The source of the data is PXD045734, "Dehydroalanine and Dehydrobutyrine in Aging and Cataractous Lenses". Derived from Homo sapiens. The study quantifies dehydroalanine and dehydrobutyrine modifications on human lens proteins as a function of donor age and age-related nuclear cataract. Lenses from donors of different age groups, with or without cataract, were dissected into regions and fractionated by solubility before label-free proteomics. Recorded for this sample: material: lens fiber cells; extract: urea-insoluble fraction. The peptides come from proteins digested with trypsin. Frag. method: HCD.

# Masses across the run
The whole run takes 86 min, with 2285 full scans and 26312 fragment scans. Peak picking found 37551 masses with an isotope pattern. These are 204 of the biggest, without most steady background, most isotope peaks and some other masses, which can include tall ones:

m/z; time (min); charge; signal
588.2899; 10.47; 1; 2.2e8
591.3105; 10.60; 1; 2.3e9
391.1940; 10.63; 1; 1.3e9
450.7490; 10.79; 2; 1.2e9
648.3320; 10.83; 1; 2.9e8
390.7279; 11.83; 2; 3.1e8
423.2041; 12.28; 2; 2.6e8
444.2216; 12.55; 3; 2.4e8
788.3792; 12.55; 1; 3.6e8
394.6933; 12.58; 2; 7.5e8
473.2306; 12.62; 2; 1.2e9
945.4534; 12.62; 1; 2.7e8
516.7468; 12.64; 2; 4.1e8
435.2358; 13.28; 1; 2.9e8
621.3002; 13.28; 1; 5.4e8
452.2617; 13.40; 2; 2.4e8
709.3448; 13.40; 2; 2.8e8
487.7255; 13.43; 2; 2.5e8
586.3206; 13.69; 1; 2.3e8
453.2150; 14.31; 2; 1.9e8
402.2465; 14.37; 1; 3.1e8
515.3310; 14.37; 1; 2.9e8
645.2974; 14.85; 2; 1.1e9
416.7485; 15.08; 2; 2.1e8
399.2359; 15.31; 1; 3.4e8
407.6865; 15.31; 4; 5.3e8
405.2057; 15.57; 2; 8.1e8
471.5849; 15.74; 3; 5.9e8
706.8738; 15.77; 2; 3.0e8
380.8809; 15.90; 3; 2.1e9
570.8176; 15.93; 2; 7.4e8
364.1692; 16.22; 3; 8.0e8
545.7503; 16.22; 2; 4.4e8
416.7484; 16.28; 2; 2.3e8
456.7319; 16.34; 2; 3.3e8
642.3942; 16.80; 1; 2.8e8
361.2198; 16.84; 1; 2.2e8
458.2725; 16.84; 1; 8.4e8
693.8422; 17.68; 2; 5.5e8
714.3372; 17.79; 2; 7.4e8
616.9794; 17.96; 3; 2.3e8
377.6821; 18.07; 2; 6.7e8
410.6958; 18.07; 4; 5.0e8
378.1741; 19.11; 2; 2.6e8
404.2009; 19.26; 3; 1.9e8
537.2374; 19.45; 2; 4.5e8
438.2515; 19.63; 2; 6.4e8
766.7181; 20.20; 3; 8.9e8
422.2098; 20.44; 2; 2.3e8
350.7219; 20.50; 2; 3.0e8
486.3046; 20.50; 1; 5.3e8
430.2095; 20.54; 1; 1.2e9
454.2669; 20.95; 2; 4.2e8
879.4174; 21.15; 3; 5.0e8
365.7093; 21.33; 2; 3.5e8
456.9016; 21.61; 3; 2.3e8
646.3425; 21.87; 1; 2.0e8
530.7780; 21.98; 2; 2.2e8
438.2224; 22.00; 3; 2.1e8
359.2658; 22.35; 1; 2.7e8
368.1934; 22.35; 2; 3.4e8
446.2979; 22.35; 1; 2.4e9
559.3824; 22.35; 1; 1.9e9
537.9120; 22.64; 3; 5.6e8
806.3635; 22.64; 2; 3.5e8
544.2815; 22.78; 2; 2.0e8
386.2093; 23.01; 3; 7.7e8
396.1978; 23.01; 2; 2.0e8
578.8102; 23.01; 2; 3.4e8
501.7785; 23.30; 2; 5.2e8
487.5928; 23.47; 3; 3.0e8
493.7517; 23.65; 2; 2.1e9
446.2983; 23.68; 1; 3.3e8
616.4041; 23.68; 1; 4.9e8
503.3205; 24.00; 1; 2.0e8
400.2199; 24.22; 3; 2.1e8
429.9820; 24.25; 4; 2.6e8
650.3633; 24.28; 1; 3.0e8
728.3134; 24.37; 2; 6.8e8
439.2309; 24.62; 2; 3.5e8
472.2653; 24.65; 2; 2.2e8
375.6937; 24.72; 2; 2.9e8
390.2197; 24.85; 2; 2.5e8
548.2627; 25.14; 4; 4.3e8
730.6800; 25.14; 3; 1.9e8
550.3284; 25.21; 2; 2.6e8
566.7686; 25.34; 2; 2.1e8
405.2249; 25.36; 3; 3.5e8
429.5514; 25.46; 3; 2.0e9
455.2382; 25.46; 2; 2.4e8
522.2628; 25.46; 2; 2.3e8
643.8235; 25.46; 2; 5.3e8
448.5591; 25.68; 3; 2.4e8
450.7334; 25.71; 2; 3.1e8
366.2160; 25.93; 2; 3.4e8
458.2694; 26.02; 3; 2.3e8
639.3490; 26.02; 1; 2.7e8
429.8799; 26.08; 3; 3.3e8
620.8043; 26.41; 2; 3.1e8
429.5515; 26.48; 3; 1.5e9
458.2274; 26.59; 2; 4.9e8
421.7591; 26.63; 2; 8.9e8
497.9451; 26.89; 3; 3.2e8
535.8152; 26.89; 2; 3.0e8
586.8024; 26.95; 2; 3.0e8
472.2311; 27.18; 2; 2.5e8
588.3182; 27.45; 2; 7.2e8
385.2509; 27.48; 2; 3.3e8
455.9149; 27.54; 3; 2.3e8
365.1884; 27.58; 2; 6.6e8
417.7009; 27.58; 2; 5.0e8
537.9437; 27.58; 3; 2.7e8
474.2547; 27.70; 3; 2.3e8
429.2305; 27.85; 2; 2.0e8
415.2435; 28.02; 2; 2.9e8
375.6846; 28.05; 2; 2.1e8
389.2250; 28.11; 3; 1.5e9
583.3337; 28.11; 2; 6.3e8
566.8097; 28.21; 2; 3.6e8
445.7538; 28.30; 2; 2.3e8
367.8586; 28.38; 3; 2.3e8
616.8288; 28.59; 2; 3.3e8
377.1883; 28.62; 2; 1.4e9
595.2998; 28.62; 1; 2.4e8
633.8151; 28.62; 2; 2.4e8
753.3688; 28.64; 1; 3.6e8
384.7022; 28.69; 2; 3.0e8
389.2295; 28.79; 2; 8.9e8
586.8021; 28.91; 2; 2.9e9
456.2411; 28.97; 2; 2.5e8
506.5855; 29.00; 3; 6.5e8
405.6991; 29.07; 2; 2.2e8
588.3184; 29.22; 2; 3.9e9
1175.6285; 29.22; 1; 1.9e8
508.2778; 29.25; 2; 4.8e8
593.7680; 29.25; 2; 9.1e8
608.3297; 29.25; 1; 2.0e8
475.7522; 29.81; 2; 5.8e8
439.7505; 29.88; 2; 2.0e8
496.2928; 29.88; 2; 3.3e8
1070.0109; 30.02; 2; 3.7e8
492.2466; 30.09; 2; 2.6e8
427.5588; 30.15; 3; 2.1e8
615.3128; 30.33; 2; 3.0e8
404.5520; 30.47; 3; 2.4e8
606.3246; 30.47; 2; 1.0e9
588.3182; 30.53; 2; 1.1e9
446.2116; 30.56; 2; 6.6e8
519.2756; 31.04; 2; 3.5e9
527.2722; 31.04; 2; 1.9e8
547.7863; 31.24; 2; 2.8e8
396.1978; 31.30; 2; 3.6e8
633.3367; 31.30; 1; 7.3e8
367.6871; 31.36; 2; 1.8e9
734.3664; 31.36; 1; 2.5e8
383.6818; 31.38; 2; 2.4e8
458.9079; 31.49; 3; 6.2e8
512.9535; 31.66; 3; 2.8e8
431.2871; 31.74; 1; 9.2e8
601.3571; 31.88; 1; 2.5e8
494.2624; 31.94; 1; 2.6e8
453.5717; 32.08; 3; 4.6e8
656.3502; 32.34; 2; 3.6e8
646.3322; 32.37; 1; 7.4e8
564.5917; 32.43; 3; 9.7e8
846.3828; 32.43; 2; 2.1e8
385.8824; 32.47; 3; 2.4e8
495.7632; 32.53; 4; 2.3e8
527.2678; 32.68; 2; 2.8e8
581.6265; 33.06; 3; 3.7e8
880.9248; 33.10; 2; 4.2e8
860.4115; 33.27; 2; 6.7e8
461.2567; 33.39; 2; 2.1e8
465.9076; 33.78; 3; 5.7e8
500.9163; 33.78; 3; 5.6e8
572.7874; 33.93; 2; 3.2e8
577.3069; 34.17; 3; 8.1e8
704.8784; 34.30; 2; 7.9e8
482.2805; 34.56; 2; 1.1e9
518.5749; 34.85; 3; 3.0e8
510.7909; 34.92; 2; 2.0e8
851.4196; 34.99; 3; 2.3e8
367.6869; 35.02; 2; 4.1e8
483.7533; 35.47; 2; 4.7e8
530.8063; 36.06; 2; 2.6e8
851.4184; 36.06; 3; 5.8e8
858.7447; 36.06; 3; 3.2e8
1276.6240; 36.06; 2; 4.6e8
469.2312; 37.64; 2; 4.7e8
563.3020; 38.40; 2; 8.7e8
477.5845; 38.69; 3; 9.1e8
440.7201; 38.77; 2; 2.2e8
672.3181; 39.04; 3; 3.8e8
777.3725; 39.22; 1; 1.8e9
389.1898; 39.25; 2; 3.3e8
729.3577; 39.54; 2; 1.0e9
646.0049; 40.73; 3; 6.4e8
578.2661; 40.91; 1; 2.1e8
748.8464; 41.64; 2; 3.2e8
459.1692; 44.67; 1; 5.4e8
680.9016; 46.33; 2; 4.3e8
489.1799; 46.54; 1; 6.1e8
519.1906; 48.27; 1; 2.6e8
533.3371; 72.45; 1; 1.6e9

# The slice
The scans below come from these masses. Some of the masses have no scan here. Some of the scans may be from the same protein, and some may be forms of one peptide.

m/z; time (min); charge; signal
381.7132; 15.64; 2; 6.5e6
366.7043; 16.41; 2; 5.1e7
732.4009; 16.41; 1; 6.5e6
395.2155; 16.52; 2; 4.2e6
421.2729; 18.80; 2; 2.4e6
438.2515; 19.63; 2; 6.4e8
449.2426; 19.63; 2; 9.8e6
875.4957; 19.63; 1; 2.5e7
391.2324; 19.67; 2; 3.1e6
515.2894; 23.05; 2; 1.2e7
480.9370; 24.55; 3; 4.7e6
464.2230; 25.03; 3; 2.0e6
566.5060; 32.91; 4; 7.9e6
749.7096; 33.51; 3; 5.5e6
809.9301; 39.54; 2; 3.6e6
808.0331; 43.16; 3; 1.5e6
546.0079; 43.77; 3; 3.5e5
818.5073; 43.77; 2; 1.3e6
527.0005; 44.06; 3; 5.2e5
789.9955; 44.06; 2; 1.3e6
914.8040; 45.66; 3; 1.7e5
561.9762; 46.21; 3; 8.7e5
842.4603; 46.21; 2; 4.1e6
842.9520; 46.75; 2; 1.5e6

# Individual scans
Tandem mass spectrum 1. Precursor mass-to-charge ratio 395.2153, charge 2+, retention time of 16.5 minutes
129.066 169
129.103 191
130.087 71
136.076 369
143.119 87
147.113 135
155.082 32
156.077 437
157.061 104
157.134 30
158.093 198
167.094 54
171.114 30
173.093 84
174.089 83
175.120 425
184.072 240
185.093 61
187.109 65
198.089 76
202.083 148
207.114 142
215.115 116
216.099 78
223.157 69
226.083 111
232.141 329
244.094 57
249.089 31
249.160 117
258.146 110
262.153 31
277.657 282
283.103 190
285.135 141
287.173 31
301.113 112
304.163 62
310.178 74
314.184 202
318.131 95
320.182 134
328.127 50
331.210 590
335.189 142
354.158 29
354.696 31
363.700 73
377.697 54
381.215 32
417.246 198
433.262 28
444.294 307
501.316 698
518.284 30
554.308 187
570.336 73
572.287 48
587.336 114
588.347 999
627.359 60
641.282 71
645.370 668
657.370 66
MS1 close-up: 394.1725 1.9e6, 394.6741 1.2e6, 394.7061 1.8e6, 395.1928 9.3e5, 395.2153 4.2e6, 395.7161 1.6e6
Identified fragments:
175.120	y1 +R
232.141	y2 +G
331.210	y3 +V
444.294	y4 +L
501.316	y5 +G
588.347	y6 +S
645.370	y7 +G
202.083	b2 +[+57.0215]-SG
158.093	y1-NH3
215.115	y2-NH3
314.184	y3-NH3
570.336	y6-H2O
627.359	y7-H2O
184.072	b2-H2O
328.127	b4-H2O
174.089	a2
143.119	int(GL-CO)
171.114	int(GL)
258.146	int(SGL)
Ranking:
- [+57.0215]-SGSGLVGR: highly likely, 90%
Protein: Clusterin (CLU, P10909)

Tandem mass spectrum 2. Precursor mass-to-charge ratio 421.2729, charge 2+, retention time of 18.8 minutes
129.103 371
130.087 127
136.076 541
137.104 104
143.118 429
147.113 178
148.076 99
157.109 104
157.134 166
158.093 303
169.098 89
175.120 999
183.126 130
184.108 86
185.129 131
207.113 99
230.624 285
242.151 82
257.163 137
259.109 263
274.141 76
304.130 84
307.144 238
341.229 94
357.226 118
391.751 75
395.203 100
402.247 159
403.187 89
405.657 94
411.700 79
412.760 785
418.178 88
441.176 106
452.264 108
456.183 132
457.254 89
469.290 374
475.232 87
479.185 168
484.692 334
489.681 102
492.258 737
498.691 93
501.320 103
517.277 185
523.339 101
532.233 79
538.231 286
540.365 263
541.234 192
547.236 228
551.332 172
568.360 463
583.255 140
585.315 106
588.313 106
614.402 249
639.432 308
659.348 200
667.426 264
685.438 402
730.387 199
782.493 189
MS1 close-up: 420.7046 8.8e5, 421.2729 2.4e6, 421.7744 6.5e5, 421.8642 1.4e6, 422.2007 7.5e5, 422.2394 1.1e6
Identified fragments:
175.120	y1 +R
501.320	y4 +QVV
614.402	y5 +L
685.438	y6 +A
341.229	b3 +RAL
469.290	b4 +Q
568.360	b5 +V
667.426	b6 +V
157.109	y1-H2O
158.093	y1-NH3
257.163	y2-NH3
452.264	b4-NH3
551.332	b5-NH3
540.365	a5
639.432	a6
412.760	precursor-NH3 2+
Ranking:
- RALQVVR: almost certain, 98%
Protein: Cystatin-C (CST3, P01034) (or a close relative)

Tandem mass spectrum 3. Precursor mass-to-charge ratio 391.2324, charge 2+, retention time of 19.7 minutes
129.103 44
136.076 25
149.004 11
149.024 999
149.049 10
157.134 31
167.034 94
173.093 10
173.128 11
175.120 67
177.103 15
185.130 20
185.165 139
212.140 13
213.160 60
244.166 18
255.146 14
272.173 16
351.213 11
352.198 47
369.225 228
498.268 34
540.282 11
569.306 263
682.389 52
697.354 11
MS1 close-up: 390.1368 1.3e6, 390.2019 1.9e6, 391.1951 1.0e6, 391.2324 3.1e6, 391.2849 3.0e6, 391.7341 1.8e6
Identified fragments:
175.120	y1 +R
272.173	y2 +P
369.225	y3 +P
498.268	y4 +E
569.306	y5 +A
682.389	y6 +L
213.160	b2 +VL
255.146	y2-NH3
351.213	y3-H2O
352.198	y3-NH3
185.165	a2
157.134	int(LA-CO)
185.130	int(LA)
Ranking:
- VLAEPPR: almost certain, 99%
Protein: Neuronal cell adhesion molecule (NRCAM, Q92823)

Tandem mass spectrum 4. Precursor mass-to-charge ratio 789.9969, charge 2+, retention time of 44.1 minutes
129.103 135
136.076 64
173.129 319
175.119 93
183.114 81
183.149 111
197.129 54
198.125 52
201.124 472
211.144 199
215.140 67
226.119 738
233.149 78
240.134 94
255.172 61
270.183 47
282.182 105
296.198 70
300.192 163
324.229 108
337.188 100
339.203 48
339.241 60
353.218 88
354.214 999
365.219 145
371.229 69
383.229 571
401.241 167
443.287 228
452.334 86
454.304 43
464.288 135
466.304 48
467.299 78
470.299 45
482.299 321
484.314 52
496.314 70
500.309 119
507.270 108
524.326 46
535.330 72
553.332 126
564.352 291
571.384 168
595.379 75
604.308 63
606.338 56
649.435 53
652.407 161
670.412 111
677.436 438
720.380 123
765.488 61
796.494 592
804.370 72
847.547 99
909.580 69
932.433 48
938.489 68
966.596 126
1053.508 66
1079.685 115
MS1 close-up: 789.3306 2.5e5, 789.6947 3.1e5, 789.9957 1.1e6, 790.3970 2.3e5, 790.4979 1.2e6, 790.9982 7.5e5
Identified fragments:
233.149	y2 +IT
443.287	y4 +PI
571.384	y5 +K
796.494	y7 +PQ
909.580	y8 +I
966.596	y9 +G
1079.685	y10 +L
201.124	b2 +SL
300.192	b3 +V
401.241	b4 +T
500.309	b5 +V
670.412	b7 +LG
215.140	y2-H2O
183.114	b2-H2O
282.182	b3-H2O
383.229	b4-H2O
482.299	b5-H2O
595.379	b6-H2O
652.407	b7-H2O
765.488	b8-H2O
173.129	a2
183.149	int(IP-CO)
198.125	int(PQ-CO)
211.144	int(IP)
226.119	int(PQ)
270.183	int(VLG)
324.229	int(PII)
339.203	int(IPQ)
339.241	int(KPI)
354.214	int(PQK)
371.229	int(TVLG)
467.299	int(IPQK)
564.352	int(PQKPI)
677.436	int(PQKPII)
Ranking:
- SLVTVLGIPQKPIIT: almost certain, 99%
Protein: Cell adhesion molecule 3 (CADM3, Q8N126)

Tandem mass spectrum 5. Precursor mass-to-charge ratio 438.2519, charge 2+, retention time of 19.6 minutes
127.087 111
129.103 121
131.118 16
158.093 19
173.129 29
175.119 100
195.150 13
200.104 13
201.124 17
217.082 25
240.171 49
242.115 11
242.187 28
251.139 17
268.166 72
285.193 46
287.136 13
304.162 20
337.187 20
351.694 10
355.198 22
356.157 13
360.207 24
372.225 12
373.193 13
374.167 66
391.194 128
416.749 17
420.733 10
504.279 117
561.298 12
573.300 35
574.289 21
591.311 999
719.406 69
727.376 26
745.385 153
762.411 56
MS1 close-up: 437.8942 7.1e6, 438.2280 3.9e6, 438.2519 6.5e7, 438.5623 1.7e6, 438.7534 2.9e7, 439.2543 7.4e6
Identified fragments:
175.119	y1 +R
591.311	y5
719.406	y6 +K
360.207	y6 2+
285.193	b3 +GVK
251.139	b5 2+ +TD
158.093	y1-NH3
573.300	y5-H2O
574.289	y5-NH3
351.694	y6-NH3 2+
268.166	b3-NH3
129.103	a2
173.129	int(LS-CO)
201.124	int(LS)
217.082	int(TD)
Ranking:
- GVKTDLSR: highly likely, 85%
Protein: Isoform 4 of Zinc finger protein 415 (ZNF415, Q09FC8-4)

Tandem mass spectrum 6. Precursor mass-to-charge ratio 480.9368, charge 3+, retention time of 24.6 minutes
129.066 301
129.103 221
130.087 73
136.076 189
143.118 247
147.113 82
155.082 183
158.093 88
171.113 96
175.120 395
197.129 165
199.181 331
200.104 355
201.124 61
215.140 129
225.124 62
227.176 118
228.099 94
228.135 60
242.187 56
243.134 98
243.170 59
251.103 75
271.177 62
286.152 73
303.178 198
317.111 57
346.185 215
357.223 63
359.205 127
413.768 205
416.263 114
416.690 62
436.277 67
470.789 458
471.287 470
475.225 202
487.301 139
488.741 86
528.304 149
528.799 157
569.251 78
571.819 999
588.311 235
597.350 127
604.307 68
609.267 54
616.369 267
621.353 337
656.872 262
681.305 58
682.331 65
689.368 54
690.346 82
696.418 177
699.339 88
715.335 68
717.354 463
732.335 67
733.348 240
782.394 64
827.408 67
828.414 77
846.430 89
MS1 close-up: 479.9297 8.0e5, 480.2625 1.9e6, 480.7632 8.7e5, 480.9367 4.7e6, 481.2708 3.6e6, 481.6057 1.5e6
Identified fragments:
175.120	y1 +R
359.205	y3 +PS
357.223	y6 2+ +VVR
413.768	y7 2+ +I
470.789	y8 2+ +N
528.304	y9 2+ +N[+0.9840]
571.819	y10 2+ +S
621.353	y11 2+ +V
656.872	y12 2+ +A
129.066	b2 +GA
200.104	b3 +A
158.093	y1-NH3
597.350	y5-NH3
696.418	y6-NH3
317.111	int(SN[+0.9840]N)
471.287	y8 2+ 13C
Ranking:
- GAAVSN[+0.9840]NIVVRPSR: more likely than not, 80%
- GAAVSNN[+0.9840]IVVRPSR: less likely, 15%
Protein: Neuronal cell adhesion molecule (NRCAM, Q92823)

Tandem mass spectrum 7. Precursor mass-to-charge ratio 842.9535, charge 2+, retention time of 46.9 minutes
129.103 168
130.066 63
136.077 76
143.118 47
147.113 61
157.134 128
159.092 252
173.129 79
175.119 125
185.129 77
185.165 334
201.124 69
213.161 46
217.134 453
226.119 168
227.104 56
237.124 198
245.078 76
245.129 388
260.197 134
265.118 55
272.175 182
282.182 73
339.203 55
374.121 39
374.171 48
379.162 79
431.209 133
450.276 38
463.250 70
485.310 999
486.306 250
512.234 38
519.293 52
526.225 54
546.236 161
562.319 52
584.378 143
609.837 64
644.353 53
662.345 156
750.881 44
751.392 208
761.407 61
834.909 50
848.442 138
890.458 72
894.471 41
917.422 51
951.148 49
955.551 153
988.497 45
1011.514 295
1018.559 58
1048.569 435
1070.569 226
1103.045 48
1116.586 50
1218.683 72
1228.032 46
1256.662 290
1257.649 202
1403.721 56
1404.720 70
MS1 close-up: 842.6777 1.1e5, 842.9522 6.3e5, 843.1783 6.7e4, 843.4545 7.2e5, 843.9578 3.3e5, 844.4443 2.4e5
Identified fragments:
147.113	y1 +K
260.197	y2 +I
485.310	y4 +PQ
584.378	y5 +V
955.551	y8 +EEI
1070.569	y9 +N[+0.9840]
1256.662	y10 +W
1403.721	y11 +F
185.129	b2 +AL
282.182	b3 +P
129.103	y1-H2O
157.134	a2
339.203	int(PQI)
374.121	int(N[+0.9840]EE)
431.209	int(PFW)
546.236	int(PFWN[+0.9840])
159.092	immonium W
1404.720	y11 13C
Ranking:
- ALPFWN[+0.9840]EEIVPQIK: almost certain, 99%
Protein: Phosphoglycerate mutase 1 (PGAM1, P18669) (or a close relative)

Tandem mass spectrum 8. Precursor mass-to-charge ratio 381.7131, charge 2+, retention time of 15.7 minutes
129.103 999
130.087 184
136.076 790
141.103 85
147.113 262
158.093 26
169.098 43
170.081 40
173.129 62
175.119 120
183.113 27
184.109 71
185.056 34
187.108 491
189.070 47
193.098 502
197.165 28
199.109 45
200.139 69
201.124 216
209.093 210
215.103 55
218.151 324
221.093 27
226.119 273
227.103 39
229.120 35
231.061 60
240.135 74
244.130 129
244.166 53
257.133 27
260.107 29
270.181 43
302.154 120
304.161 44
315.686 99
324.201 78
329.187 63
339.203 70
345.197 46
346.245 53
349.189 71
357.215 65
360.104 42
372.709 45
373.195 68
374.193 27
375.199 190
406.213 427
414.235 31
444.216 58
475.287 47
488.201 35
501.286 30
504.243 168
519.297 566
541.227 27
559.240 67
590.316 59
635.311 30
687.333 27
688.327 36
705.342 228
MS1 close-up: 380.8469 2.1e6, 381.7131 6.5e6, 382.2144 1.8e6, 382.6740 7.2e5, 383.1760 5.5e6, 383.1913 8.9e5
Identified fragments:
147.113	y1 +K
218.151	y2 +A
349.189	y3 +M
406.213	y4 +G
519.297	y5 +L
324.201	y6 2+ +K
244.130	b2 +N[+0.9840]K
357.215	b3 +L
414.235	b4 +G
129.103	y1-H2O
130.087	y1-NH3
200.139	y2-H2O
201.124	y2-NH3
315.686	y6-NH3 2+
226.119	b2-H2O
227.103	b2-NH3
339.203	b3-H2O
199.109	b4-NH3 2+
372.709	precursor-H2O 2+
260.107	int(GMA)
302.154	int(LGM)
Ranking:
- N[+0.9840]KLGMAK: almost certain, 99%
Protein: Neuronal cell adhesion molecule (NRCAM, Q92823)

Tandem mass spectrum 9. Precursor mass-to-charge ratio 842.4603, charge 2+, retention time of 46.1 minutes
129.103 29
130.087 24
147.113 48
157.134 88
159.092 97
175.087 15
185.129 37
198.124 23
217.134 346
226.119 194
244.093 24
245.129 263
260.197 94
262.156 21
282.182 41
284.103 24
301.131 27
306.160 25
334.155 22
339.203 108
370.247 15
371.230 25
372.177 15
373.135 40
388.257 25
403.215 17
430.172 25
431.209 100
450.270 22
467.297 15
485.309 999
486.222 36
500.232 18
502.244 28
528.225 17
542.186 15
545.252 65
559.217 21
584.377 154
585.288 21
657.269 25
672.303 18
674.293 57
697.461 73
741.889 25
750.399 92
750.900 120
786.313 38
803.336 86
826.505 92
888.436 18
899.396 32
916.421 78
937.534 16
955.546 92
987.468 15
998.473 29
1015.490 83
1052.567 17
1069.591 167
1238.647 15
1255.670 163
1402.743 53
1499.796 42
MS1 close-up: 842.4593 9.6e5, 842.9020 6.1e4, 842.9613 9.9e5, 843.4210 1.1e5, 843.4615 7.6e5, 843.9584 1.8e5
Against scan 7, the neutral mass is about 0.99 Da lighter. The peaks in common include scan 7's b2, b3, y1, y2, y4, y5 and y8. Moved by the same mass: scan 7's y9 to 1069.591, y10 to 1255.670, y11 to 1402.743.
Identified fragments:
147.113	y1 +K
260.197	y2 +I
388.257	y3 +Q
485.309	y4 +P
584.377	y5 +V
697.461	y6 +I
826.505	y7 +E
955.546	y8 +E
1069.591	y9 +N
1255.670	y10 +W
1402.743	y11 +F
1499.796	y12 +P
750.399	y12 2+
185.129	b2 +AL
282.182	b3 +P
987.468	b8
129.103	y1-H2O
130.087	y1-NH3
370.247	y3-H2O
371.230	y3-NH3
467.297	y4-H2O
937.534	y8-H2O
1052.567	y9-NH3
1238.647	y10-NH3
741.889	y12-NH3 2+
157.134	a2
198.124	int(PQ-CO)
217.134	int(PF-CO)
226.119	int(PQ)
244.093	int(NE)
245.129	int(PF)
301.131	int(WN)
306.160	int(FW-CO)
334.155	int(FW)
339.203	int(PQI)
372.177	int(EEI)
373.135	int(NEE)
430.172	int(WNE)
431.209	int(PFW)
486.222	int(NEEI)
545.252	int(PFWN)
559.217	int(WNEE)
674.293	int(PFWNE)
803.336	int(PFWNEE)
159.092	immonium W
750.900	y12 2+ 13C
Ranking:
- ALPFWNEEIVPQIK: almost certain, 99%
Protein: Phosphoglycerate mutase 1 (PGAM1, P18669) (or a close relative)

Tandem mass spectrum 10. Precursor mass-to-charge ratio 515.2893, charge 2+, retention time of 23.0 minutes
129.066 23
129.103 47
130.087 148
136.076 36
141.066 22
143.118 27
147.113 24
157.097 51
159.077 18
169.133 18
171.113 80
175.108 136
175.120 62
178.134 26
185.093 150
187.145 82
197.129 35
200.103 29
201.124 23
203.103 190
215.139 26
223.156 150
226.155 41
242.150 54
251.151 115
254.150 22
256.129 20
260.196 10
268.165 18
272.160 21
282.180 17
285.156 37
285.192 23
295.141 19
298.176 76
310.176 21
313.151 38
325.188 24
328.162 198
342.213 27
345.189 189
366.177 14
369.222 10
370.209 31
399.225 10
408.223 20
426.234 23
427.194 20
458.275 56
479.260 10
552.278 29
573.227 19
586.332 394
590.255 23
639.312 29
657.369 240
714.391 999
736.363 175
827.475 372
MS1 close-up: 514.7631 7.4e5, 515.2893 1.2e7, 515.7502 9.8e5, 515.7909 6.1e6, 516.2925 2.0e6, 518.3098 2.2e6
Identified fragments:
175.120	y1 +R
345.189	y3 +P[+15.9949]G
458.275	y4 +L
586.332	y6 +AG
657.369	y7 +A
714.391	y8 +G
827.475	y9 +I
203.103	b2 +TT
328.162	y3-NH3
285.156	y6-NH3 2+
185.093	b2-H2O
298.176	b3-H2O
426.234	b5-H2O
175.108	a2
129.066	int(GA)
143.118	int(IG-CO)
171.113	int(IG)
187.145	int(TI-CO)
197.129	int(TI-H2O)
200.103	int(GAA)
215.139	int(TI)
242.150	int(IGA)
254.150	int(TIG-H2O)
272.160	int(TIG)
Ranking:
- TTIGAAGLP[+15.9949]GR: more likely than not, 75%
Protein: Collagen alpha-6(IV) chain (COL4A6, Q14031), if the peptide is right

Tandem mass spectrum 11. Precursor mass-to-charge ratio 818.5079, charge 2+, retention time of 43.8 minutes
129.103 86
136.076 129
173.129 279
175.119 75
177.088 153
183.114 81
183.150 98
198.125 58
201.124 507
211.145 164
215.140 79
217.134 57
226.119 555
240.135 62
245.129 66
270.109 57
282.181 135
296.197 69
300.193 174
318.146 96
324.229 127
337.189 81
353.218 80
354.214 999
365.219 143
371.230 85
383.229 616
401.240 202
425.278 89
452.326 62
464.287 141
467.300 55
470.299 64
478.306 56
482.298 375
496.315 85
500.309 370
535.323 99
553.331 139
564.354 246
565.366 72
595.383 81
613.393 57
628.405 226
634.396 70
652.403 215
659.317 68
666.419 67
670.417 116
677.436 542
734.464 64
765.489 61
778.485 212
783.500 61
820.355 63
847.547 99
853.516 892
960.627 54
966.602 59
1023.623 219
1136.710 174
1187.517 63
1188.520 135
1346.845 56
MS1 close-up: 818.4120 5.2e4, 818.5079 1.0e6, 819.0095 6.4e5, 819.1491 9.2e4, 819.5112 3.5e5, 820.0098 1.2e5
Relative to scan 4, the neutral mass is about 57.02 Da heavier. The peaks in common include scan 4's b2, b3, b4, b5 and b7. Moved by the same mass: scan 4's y5 to 628.405 (y6 here), y7 to 853.516 (y8 here), y8 to 966.602 (y9 here), y9 to 1023.623 (y10 here).
Identified fragments:
177.088	y2 +TG
628.405	y6
853.516	y8 +PQ
966.602	y9 +I
1023.623	y10 +G
201.124	b2 +SL
300.193	b3 +V
401.240	b4 +T
500.309	b5 +V
613.393	b6 +L
670.417	b7 +G
783.500	b8 +I
1136.710	b11 +PQK
1346.845	b13 +PI
183.114	b2-H2O
282.181	b3-H2O
383.229	b4-H2O
482.298	b5-H2O
595.383	b6-H2O
652.403	b7-H2O
765.489	b8-H2O
173.129	a2
183.150	int(IP-CO)
198.125	int(PQ-CO)
211.145	int(IP)
215.140	int(IT)
226.119	int(PQ)
324.229	int(PII)
354.214	int(PQK)
371.230	int(TVLG)
425.278	int(PIIT)
452.326	int(KPII)
467.300	int(IPQK)
564.354	int(PQKPI)
677.436	int(PQKPII)
Ranking:
- SLVTVLGIPQKPIITG: almost certain, 99%
Protein: Cell adhesion molecule 3 (CADM3, Q8N126)

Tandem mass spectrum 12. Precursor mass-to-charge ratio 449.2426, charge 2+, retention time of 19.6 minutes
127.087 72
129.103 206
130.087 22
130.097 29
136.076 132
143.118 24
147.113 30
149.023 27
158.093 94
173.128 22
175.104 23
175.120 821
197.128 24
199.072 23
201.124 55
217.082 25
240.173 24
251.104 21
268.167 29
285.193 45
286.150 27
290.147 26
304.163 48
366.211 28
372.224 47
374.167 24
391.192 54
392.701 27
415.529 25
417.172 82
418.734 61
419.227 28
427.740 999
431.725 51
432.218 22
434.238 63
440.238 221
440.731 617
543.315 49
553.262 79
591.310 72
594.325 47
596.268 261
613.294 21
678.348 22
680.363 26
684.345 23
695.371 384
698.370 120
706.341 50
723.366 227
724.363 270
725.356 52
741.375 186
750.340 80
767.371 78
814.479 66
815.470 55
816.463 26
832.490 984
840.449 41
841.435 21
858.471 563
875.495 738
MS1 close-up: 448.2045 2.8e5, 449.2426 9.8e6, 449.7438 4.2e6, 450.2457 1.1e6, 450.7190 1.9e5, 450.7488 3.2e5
Compared with scan 5, this peptide measures about 21.98 Da heavier. Shared peaks include that scan's b3 and y1. Moved by the same mass: that scan's y5 to 613.294.
Identified fragments:
175.120	y1 +R
613.294	y5
285.193	b3 +GVK
723.366	b7
158.093	y1-NH3
596.268	y5-NH3
724.363	y6-NH3
268.167	b3-NH3
706.341	b7-NH3
129.103	a2
695.371	a7
440.238	precursor-H2O 2+
440.731	precursor-NH3 2+
Ranking:
- GVKTDLSR + a sodium ion in place of a proton (+21.982 Da) (site open): highly likely, 90%
Protein: Isoform 4 of Zinc finger protein 415 (ZNF415, Q09FC8-4)

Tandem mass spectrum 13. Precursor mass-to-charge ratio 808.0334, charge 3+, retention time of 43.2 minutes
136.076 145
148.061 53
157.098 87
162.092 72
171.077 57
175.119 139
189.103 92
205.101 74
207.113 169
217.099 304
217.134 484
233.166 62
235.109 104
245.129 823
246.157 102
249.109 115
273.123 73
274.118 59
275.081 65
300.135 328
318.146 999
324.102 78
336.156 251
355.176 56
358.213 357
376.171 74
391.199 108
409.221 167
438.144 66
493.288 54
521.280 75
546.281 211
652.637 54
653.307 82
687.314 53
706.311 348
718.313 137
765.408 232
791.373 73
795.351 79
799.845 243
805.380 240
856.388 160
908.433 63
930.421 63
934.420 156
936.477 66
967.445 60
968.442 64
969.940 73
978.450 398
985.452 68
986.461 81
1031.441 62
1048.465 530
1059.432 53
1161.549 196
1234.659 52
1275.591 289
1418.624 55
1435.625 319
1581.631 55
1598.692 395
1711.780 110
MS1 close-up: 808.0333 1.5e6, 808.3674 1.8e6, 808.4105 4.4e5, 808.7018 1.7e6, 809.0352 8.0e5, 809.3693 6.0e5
Identified fragments:
175.119	y1 +R
246.157	y2 +A
409.221	y3 +Y
546.281	y4 +H
706.311	y5 +C[+57.0215]
805.380	y6 +V
934.420	y7 +E
1048.465	y8 +N
1161.549	y9 +I
1275.591	y10 +N
1435.625	y11 +C[+57.0215]
718.313	y11 2+
1598.692	y12 +Y
799.845	y12 2+
1711.780	y13 +I
856.388	y13 2+
978.450	y15 2+ +PF
235.109	b2 +FS
336.156	b3 +T
1031.441	y8-NH3
969.940	y15-NH3 2+
217.099	b2-H2O
318.146	b3-H2O
207.113	a2
217.134	int(PF-CO)
245.129	int(PF)
275.081	int(C[+57.0215]N)
324.102	int(YC[+57.0215])
358.213	int(PFI)
376.171	int(MPF)
438.144	int(YC[+57.0215]N)
521.280	int(PFIY)
795.351	int(PFIYC[+57.0215]N)
136.076	immonium Y
Ranking:
- FSTMPFIYC[+57.0215]NINEVC[+57.0215]HYAR: almost certain, 99%
Protein: Collagen alpha-6(IV) chain (COL4A6, Q14031)

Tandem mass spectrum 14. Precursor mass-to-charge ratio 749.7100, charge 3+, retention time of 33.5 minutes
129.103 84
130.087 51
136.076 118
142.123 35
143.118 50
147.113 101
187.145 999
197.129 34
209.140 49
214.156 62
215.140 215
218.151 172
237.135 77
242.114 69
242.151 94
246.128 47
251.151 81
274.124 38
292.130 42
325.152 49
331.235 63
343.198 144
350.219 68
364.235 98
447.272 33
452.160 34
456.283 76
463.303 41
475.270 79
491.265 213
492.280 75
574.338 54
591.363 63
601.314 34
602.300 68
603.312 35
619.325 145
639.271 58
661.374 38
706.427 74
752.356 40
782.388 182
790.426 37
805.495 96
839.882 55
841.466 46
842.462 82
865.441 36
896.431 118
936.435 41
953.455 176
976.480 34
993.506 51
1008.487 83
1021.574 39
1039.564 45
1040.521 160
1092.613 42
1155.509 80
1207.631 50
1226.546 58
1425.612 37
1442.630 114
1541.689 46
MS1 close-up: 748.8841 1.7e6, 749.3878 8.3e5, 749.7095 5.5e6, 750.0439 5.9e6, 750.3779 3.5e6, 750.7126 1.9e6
Identified fragments:
147.113	y1 +K
218.151	y2 +A
331.235	y3 +I
491.265	y4 +C[+57.0215]
619.325	y5 +Q
782.388	y6 +Y
896.431	y7 +N
953.455	y8 +G
1155.509	y10 +DS
1226.546	y11 +A
1442.630	y13 +SE
1541.689	y14 +V
839.882	y15 2+ +H
215.140	b2 +TL
343.198	b3 +Q
456.283	b4 +I
706.427	b6 +IH
805.495	b7 +V
1021.574	b9 +SE
1092.613	b10 +A
1207.631	b11 +D
129.103	y1-H2O
130.087	y1-NH3
602.300	y5-NH3
936.435	y8-NH3
1425.612	y13-NH3
1008.487	y18-NH3 2+
197.129	b2-H2O
187.145	a2
209.140	int(HV-CO)
214.156	int(LQ-CO)
237.135	int(HV)
242.151	int(LQ)
246.128	int(C[+57.0215]I-CO)
251.151	int(IH)
274.124	int(C[+57.0215]I)
292.130	int(YQ)
350.219	int(IHV)
364.235	int(IIH)
452.160	int(YQC[+57.0215])
463.303	int(IIHV)
136.076	immonium Y
Ranking:
- TLQIIHVSEADSGNYQC[+57.0215]IAK: almost certain, 99%
Protein: Neuronal cell adhesion molecule (NRCAM, Q92823)

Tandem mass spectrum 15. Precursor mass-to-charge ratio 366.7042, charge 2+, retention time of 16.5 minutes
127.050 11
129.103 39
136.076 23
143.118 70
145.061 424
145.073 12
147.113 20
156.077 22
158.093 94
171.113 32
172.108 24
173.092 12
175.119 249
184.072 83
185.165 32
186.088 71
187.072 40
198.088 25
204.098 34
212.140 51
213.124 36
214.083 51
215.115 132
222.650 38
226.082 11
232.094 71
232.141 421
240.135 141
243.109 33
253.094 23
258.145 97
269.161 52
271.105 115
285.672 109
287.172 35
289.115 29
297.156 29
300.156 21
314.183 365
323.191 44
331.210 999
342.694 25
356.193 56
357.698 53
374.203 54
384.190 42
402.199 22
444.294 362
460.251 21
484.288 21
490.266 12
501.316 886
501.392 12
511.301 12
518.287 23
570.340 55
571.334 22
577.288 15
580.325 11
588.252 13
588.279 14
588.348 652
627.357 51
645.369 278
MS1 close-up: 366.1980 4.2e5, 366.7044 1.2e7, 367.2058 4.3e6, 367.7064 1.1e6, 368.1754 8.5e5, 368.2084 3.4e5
Against scan 1, this peptide measures about 57.02 Da lighter. Shared peaks include scan 1's y1, y2, y3, y4, y5, y6 and y7. Moved by the same mass: scan 1's b2 to 145.061.
Identified fragments:
175.119	y1 +R
232.141	y2 +G
331.210	y3 +V
444.294	y4 +L
222.650	y4 2+
501.316	y5 +G
588.348	y6 +S
645.369	y7 +G
323.191	y7 2+
145.061	b2 +SG
232.094	b3 +S
289.115	b4 +G
402.199	b5 +L
158.093	y1-NH3
215.115	y2-NH3
314.183	y3-NH3
484.288	y5-NH3
570.340	y6-H2O
285.672	y6-H2O 2+
627.357	y7-H2O
127.050	b2-H2O
214.083	b3-H2O
271.105	b4-H2O
384.190	b5-H2O
204.098	a3
374.203	a5
357.698	precursor-H2O 2+
143.118	int(GL-CO)
171.113	int(GL)
240.135	int(SGL-H2O)
258.145	int(SGL)
Ranking:
- SGSGLVGR: almost certain, 99%
Protein: Clusterin (CLU, P10909)

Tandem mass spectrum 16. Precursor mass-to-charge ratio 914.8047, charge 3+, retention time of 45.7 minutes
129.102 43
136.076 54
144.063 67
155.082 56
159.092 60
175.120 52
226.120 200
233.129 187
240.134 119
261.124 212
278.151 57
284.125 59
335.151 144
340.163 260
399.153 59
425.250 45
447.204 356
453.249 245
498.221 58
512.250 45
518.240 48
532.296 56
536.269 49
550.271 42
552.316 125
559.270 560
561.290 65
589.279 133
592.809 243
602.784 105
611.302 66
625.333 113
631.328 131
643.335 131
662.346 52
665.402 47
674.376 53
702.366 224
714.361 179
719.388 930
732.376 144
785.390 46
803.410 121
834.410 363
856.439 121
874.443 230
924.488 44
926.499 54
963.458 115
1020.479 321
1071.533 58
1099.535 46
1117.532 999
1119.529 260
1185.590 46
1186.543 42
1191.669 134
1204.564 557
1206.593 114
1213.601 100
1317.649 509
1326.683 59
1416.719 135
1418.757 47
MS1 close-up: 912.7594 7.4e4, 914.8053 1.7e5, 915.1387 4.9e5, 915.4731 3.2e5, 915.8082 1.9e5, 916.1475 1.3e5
Identified fragments:
175.120	y1 +R
335.151	y2 +C[+57.0215]
719.388	y6
834.410	y7 +D
963.458	y8 +E
1020.479	y9 +G
1117.532	y10 +P
559.270	y10 2+
1204.564	y11 +S
602.784	y11 2+
1317.649	y12 +L
1416.719	y13 +V
240.134	b3 +AAP
589.279	b5 +YW
702.366	b6 +I
803.410	b7 +T
874.443	b8 +A
1213.601	b11 +PQN
1326.683	b12 +L
1186.543	y11-H2O
856.439	b8-H2O
155.082	int(PG)
226.120	int(PQ)
233.129	int(PY-CO)
261.124	int(PY)
284.125	int(PGE)
340.163	int(PQN)
399.153	int(PGED)
447.204	int(PYW)
453.249	int(PQNL)
518.240	int(APYW)
552.316	int(PQNLV)
665.402	int(PQNLVL)
732.376	int(PYWITA)
136.076	immonium Y
159.092	immonium W
Ranking:
- AAPYWITAPQNLVLSPGEDGTLIC[+57.0215]R: almost certain, 99%
Protein: Neuronal cell adhesion molecule (NRCAM, Q92823)

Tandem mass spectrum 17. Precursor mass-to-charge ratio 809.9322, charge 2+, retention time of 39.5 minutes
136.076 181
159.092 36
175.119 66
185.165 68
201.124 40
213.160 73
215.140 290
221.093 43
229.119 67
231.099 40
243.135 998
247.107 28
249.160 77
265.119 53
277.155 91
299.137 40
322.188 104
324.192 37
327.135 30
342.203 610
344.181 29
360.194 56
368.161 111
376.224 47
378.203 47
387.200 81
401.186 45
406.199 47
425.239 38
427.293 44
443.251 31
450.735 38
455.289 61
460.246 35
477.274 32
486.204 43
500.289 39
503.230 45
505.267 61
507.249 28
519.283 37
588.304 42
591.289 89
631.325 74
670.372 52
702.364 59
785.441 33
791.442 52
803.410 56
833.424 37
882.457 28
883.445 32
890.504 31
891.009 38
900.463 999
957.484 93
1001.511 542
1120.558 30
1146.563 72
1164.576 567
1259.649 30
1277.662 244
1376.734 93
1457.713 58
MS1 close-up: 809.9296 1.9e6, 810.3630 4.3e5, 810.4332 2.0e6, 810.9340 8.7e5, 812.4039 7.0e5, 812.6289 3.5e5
Identified fragments:
231.099	y2 +PD
387.200	y3 +R
500.289	y4 +I
631.325	y5 +M
702.364	y6 +A
803.410	y7 +T
900.463	y8 +P
450.735	y8 2+
1001.511	y9 +T
1164.576	y10 +Y
1277.662	y11 +L
1376.734	y12 +V
243.135	b2 +IE
342.203	b3 +V
455.289	b4 +L
882.457	y8-H2O
883.445	y8-NH3
1146.563	y10-H2O
1259.649	y11-H2O
324.192	b3-H2O
215.140	a2
427.293	a4
185.165	int(VL-CO)
201.124	int(EV-CO)
213.160	int(VL)
229.119	int(EV)
247.107	int(YT-H2O)
249.160	int(LY-CO)
265.119	int(YT)
277.155	int(LY)
360.194	int(LYT-H2O)
376.224	int(VLY)
378.203	int(LYT)
401.186	int(PTAM)
477.274	int(VLYT)
505.267	int(EVLY)
670.372	int(PTAMIR)
136.076	immonium Y
Ranking:
- IEVLYTPTAMIRPD: almost certain, 99%
Protein: Cell adhesion molecule 3 (CADM3, Q8N126)

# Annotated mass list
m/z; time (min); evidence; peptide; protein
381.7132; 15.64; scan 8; N[+0.9840]KLGMAK; NRCAM
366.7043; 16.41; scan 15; SGSGLVGR; CLU
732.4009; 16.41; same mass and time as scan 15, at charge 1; SGSGLVGR; CLU
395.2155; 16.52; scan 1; [+57.0215]-SGSGLVGR; CLU
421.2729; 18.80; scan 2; RALQVVR; CST3 (or a close relative)
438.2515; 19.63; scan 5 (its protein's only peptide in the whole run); GVKTDLSR; ZNF415 (rests on one peptide)
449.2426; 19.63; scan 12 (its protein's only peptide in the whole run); GVKTDLSR with a sodium ion in place of a proton (+21.982 Da) (unlocalised); ZNF415 (rests on one peptide)
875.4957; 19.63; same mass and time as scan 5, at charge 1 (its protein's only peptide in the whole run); GVKTDLSR; ZNF415 (rests on one peptide)
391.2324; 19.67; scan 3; VLAEPPR; NRCAM
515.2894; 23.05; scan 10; TTIGAAGLP[+15.9949]GR (uncertain); COL4A6, if the peptide is right
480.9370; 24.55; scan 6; GAAVSN[+0.9840]NIVVRPSR (site uncertain); NRCAM
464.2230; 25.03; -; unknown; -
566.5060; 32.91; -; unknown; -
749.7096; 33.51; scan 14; TLQIIHVSEADSGNYQC[+57.0215]IAK; NRCAM
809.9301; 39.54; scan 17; IEVLYTPTAMIRPD; CADM3
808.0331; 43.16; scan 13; FSTMPFIYC[+57.0215]NINEVC[+57.0215]HYAR; COL4A6
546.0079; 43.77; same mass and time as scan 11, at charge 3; SLVTVLGIPQKPIITG; CADM3
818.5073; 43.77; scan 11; SLVTVLGIPQKPIITG; CADM3
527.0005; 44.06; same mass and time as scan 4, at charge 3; SLVTVLGIPQKPIIT; CADM3
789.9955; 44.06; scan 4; SLVTVLGIPQKPIIT; CADM3
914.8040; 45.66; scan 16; AAPYWITAPQNLVLSPGEDGTLIC[+57.0215]R; NRCAM
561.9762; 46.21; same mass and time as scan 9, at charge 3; ALPFWNEEIVPQIK; PGAM1 (or a close relative)
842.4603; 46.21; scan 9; ALPFWNEEIVPQIK; PGAM1 (or a close relative)
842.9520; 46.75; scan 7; ALPFWN[+0.9840]EEIVPQIK; PGAM1 (or a close relative)

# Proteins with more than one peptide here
- Scans 3, 6, 8, 14 and 16: 5 peptides of Neuronal cell adhesion molecule (NRCAM, Q92823). These scans cover residues 130-143, 324-343, 359-383, 449-455 and 529-535 of its 1304 residues.
- Scans 4, 11 and 17: 3 peptides of Cell adhesion molecule 3 (CADM3, Q8N126). These scans cover residues 122-137 and 227-240 of its 398 residues.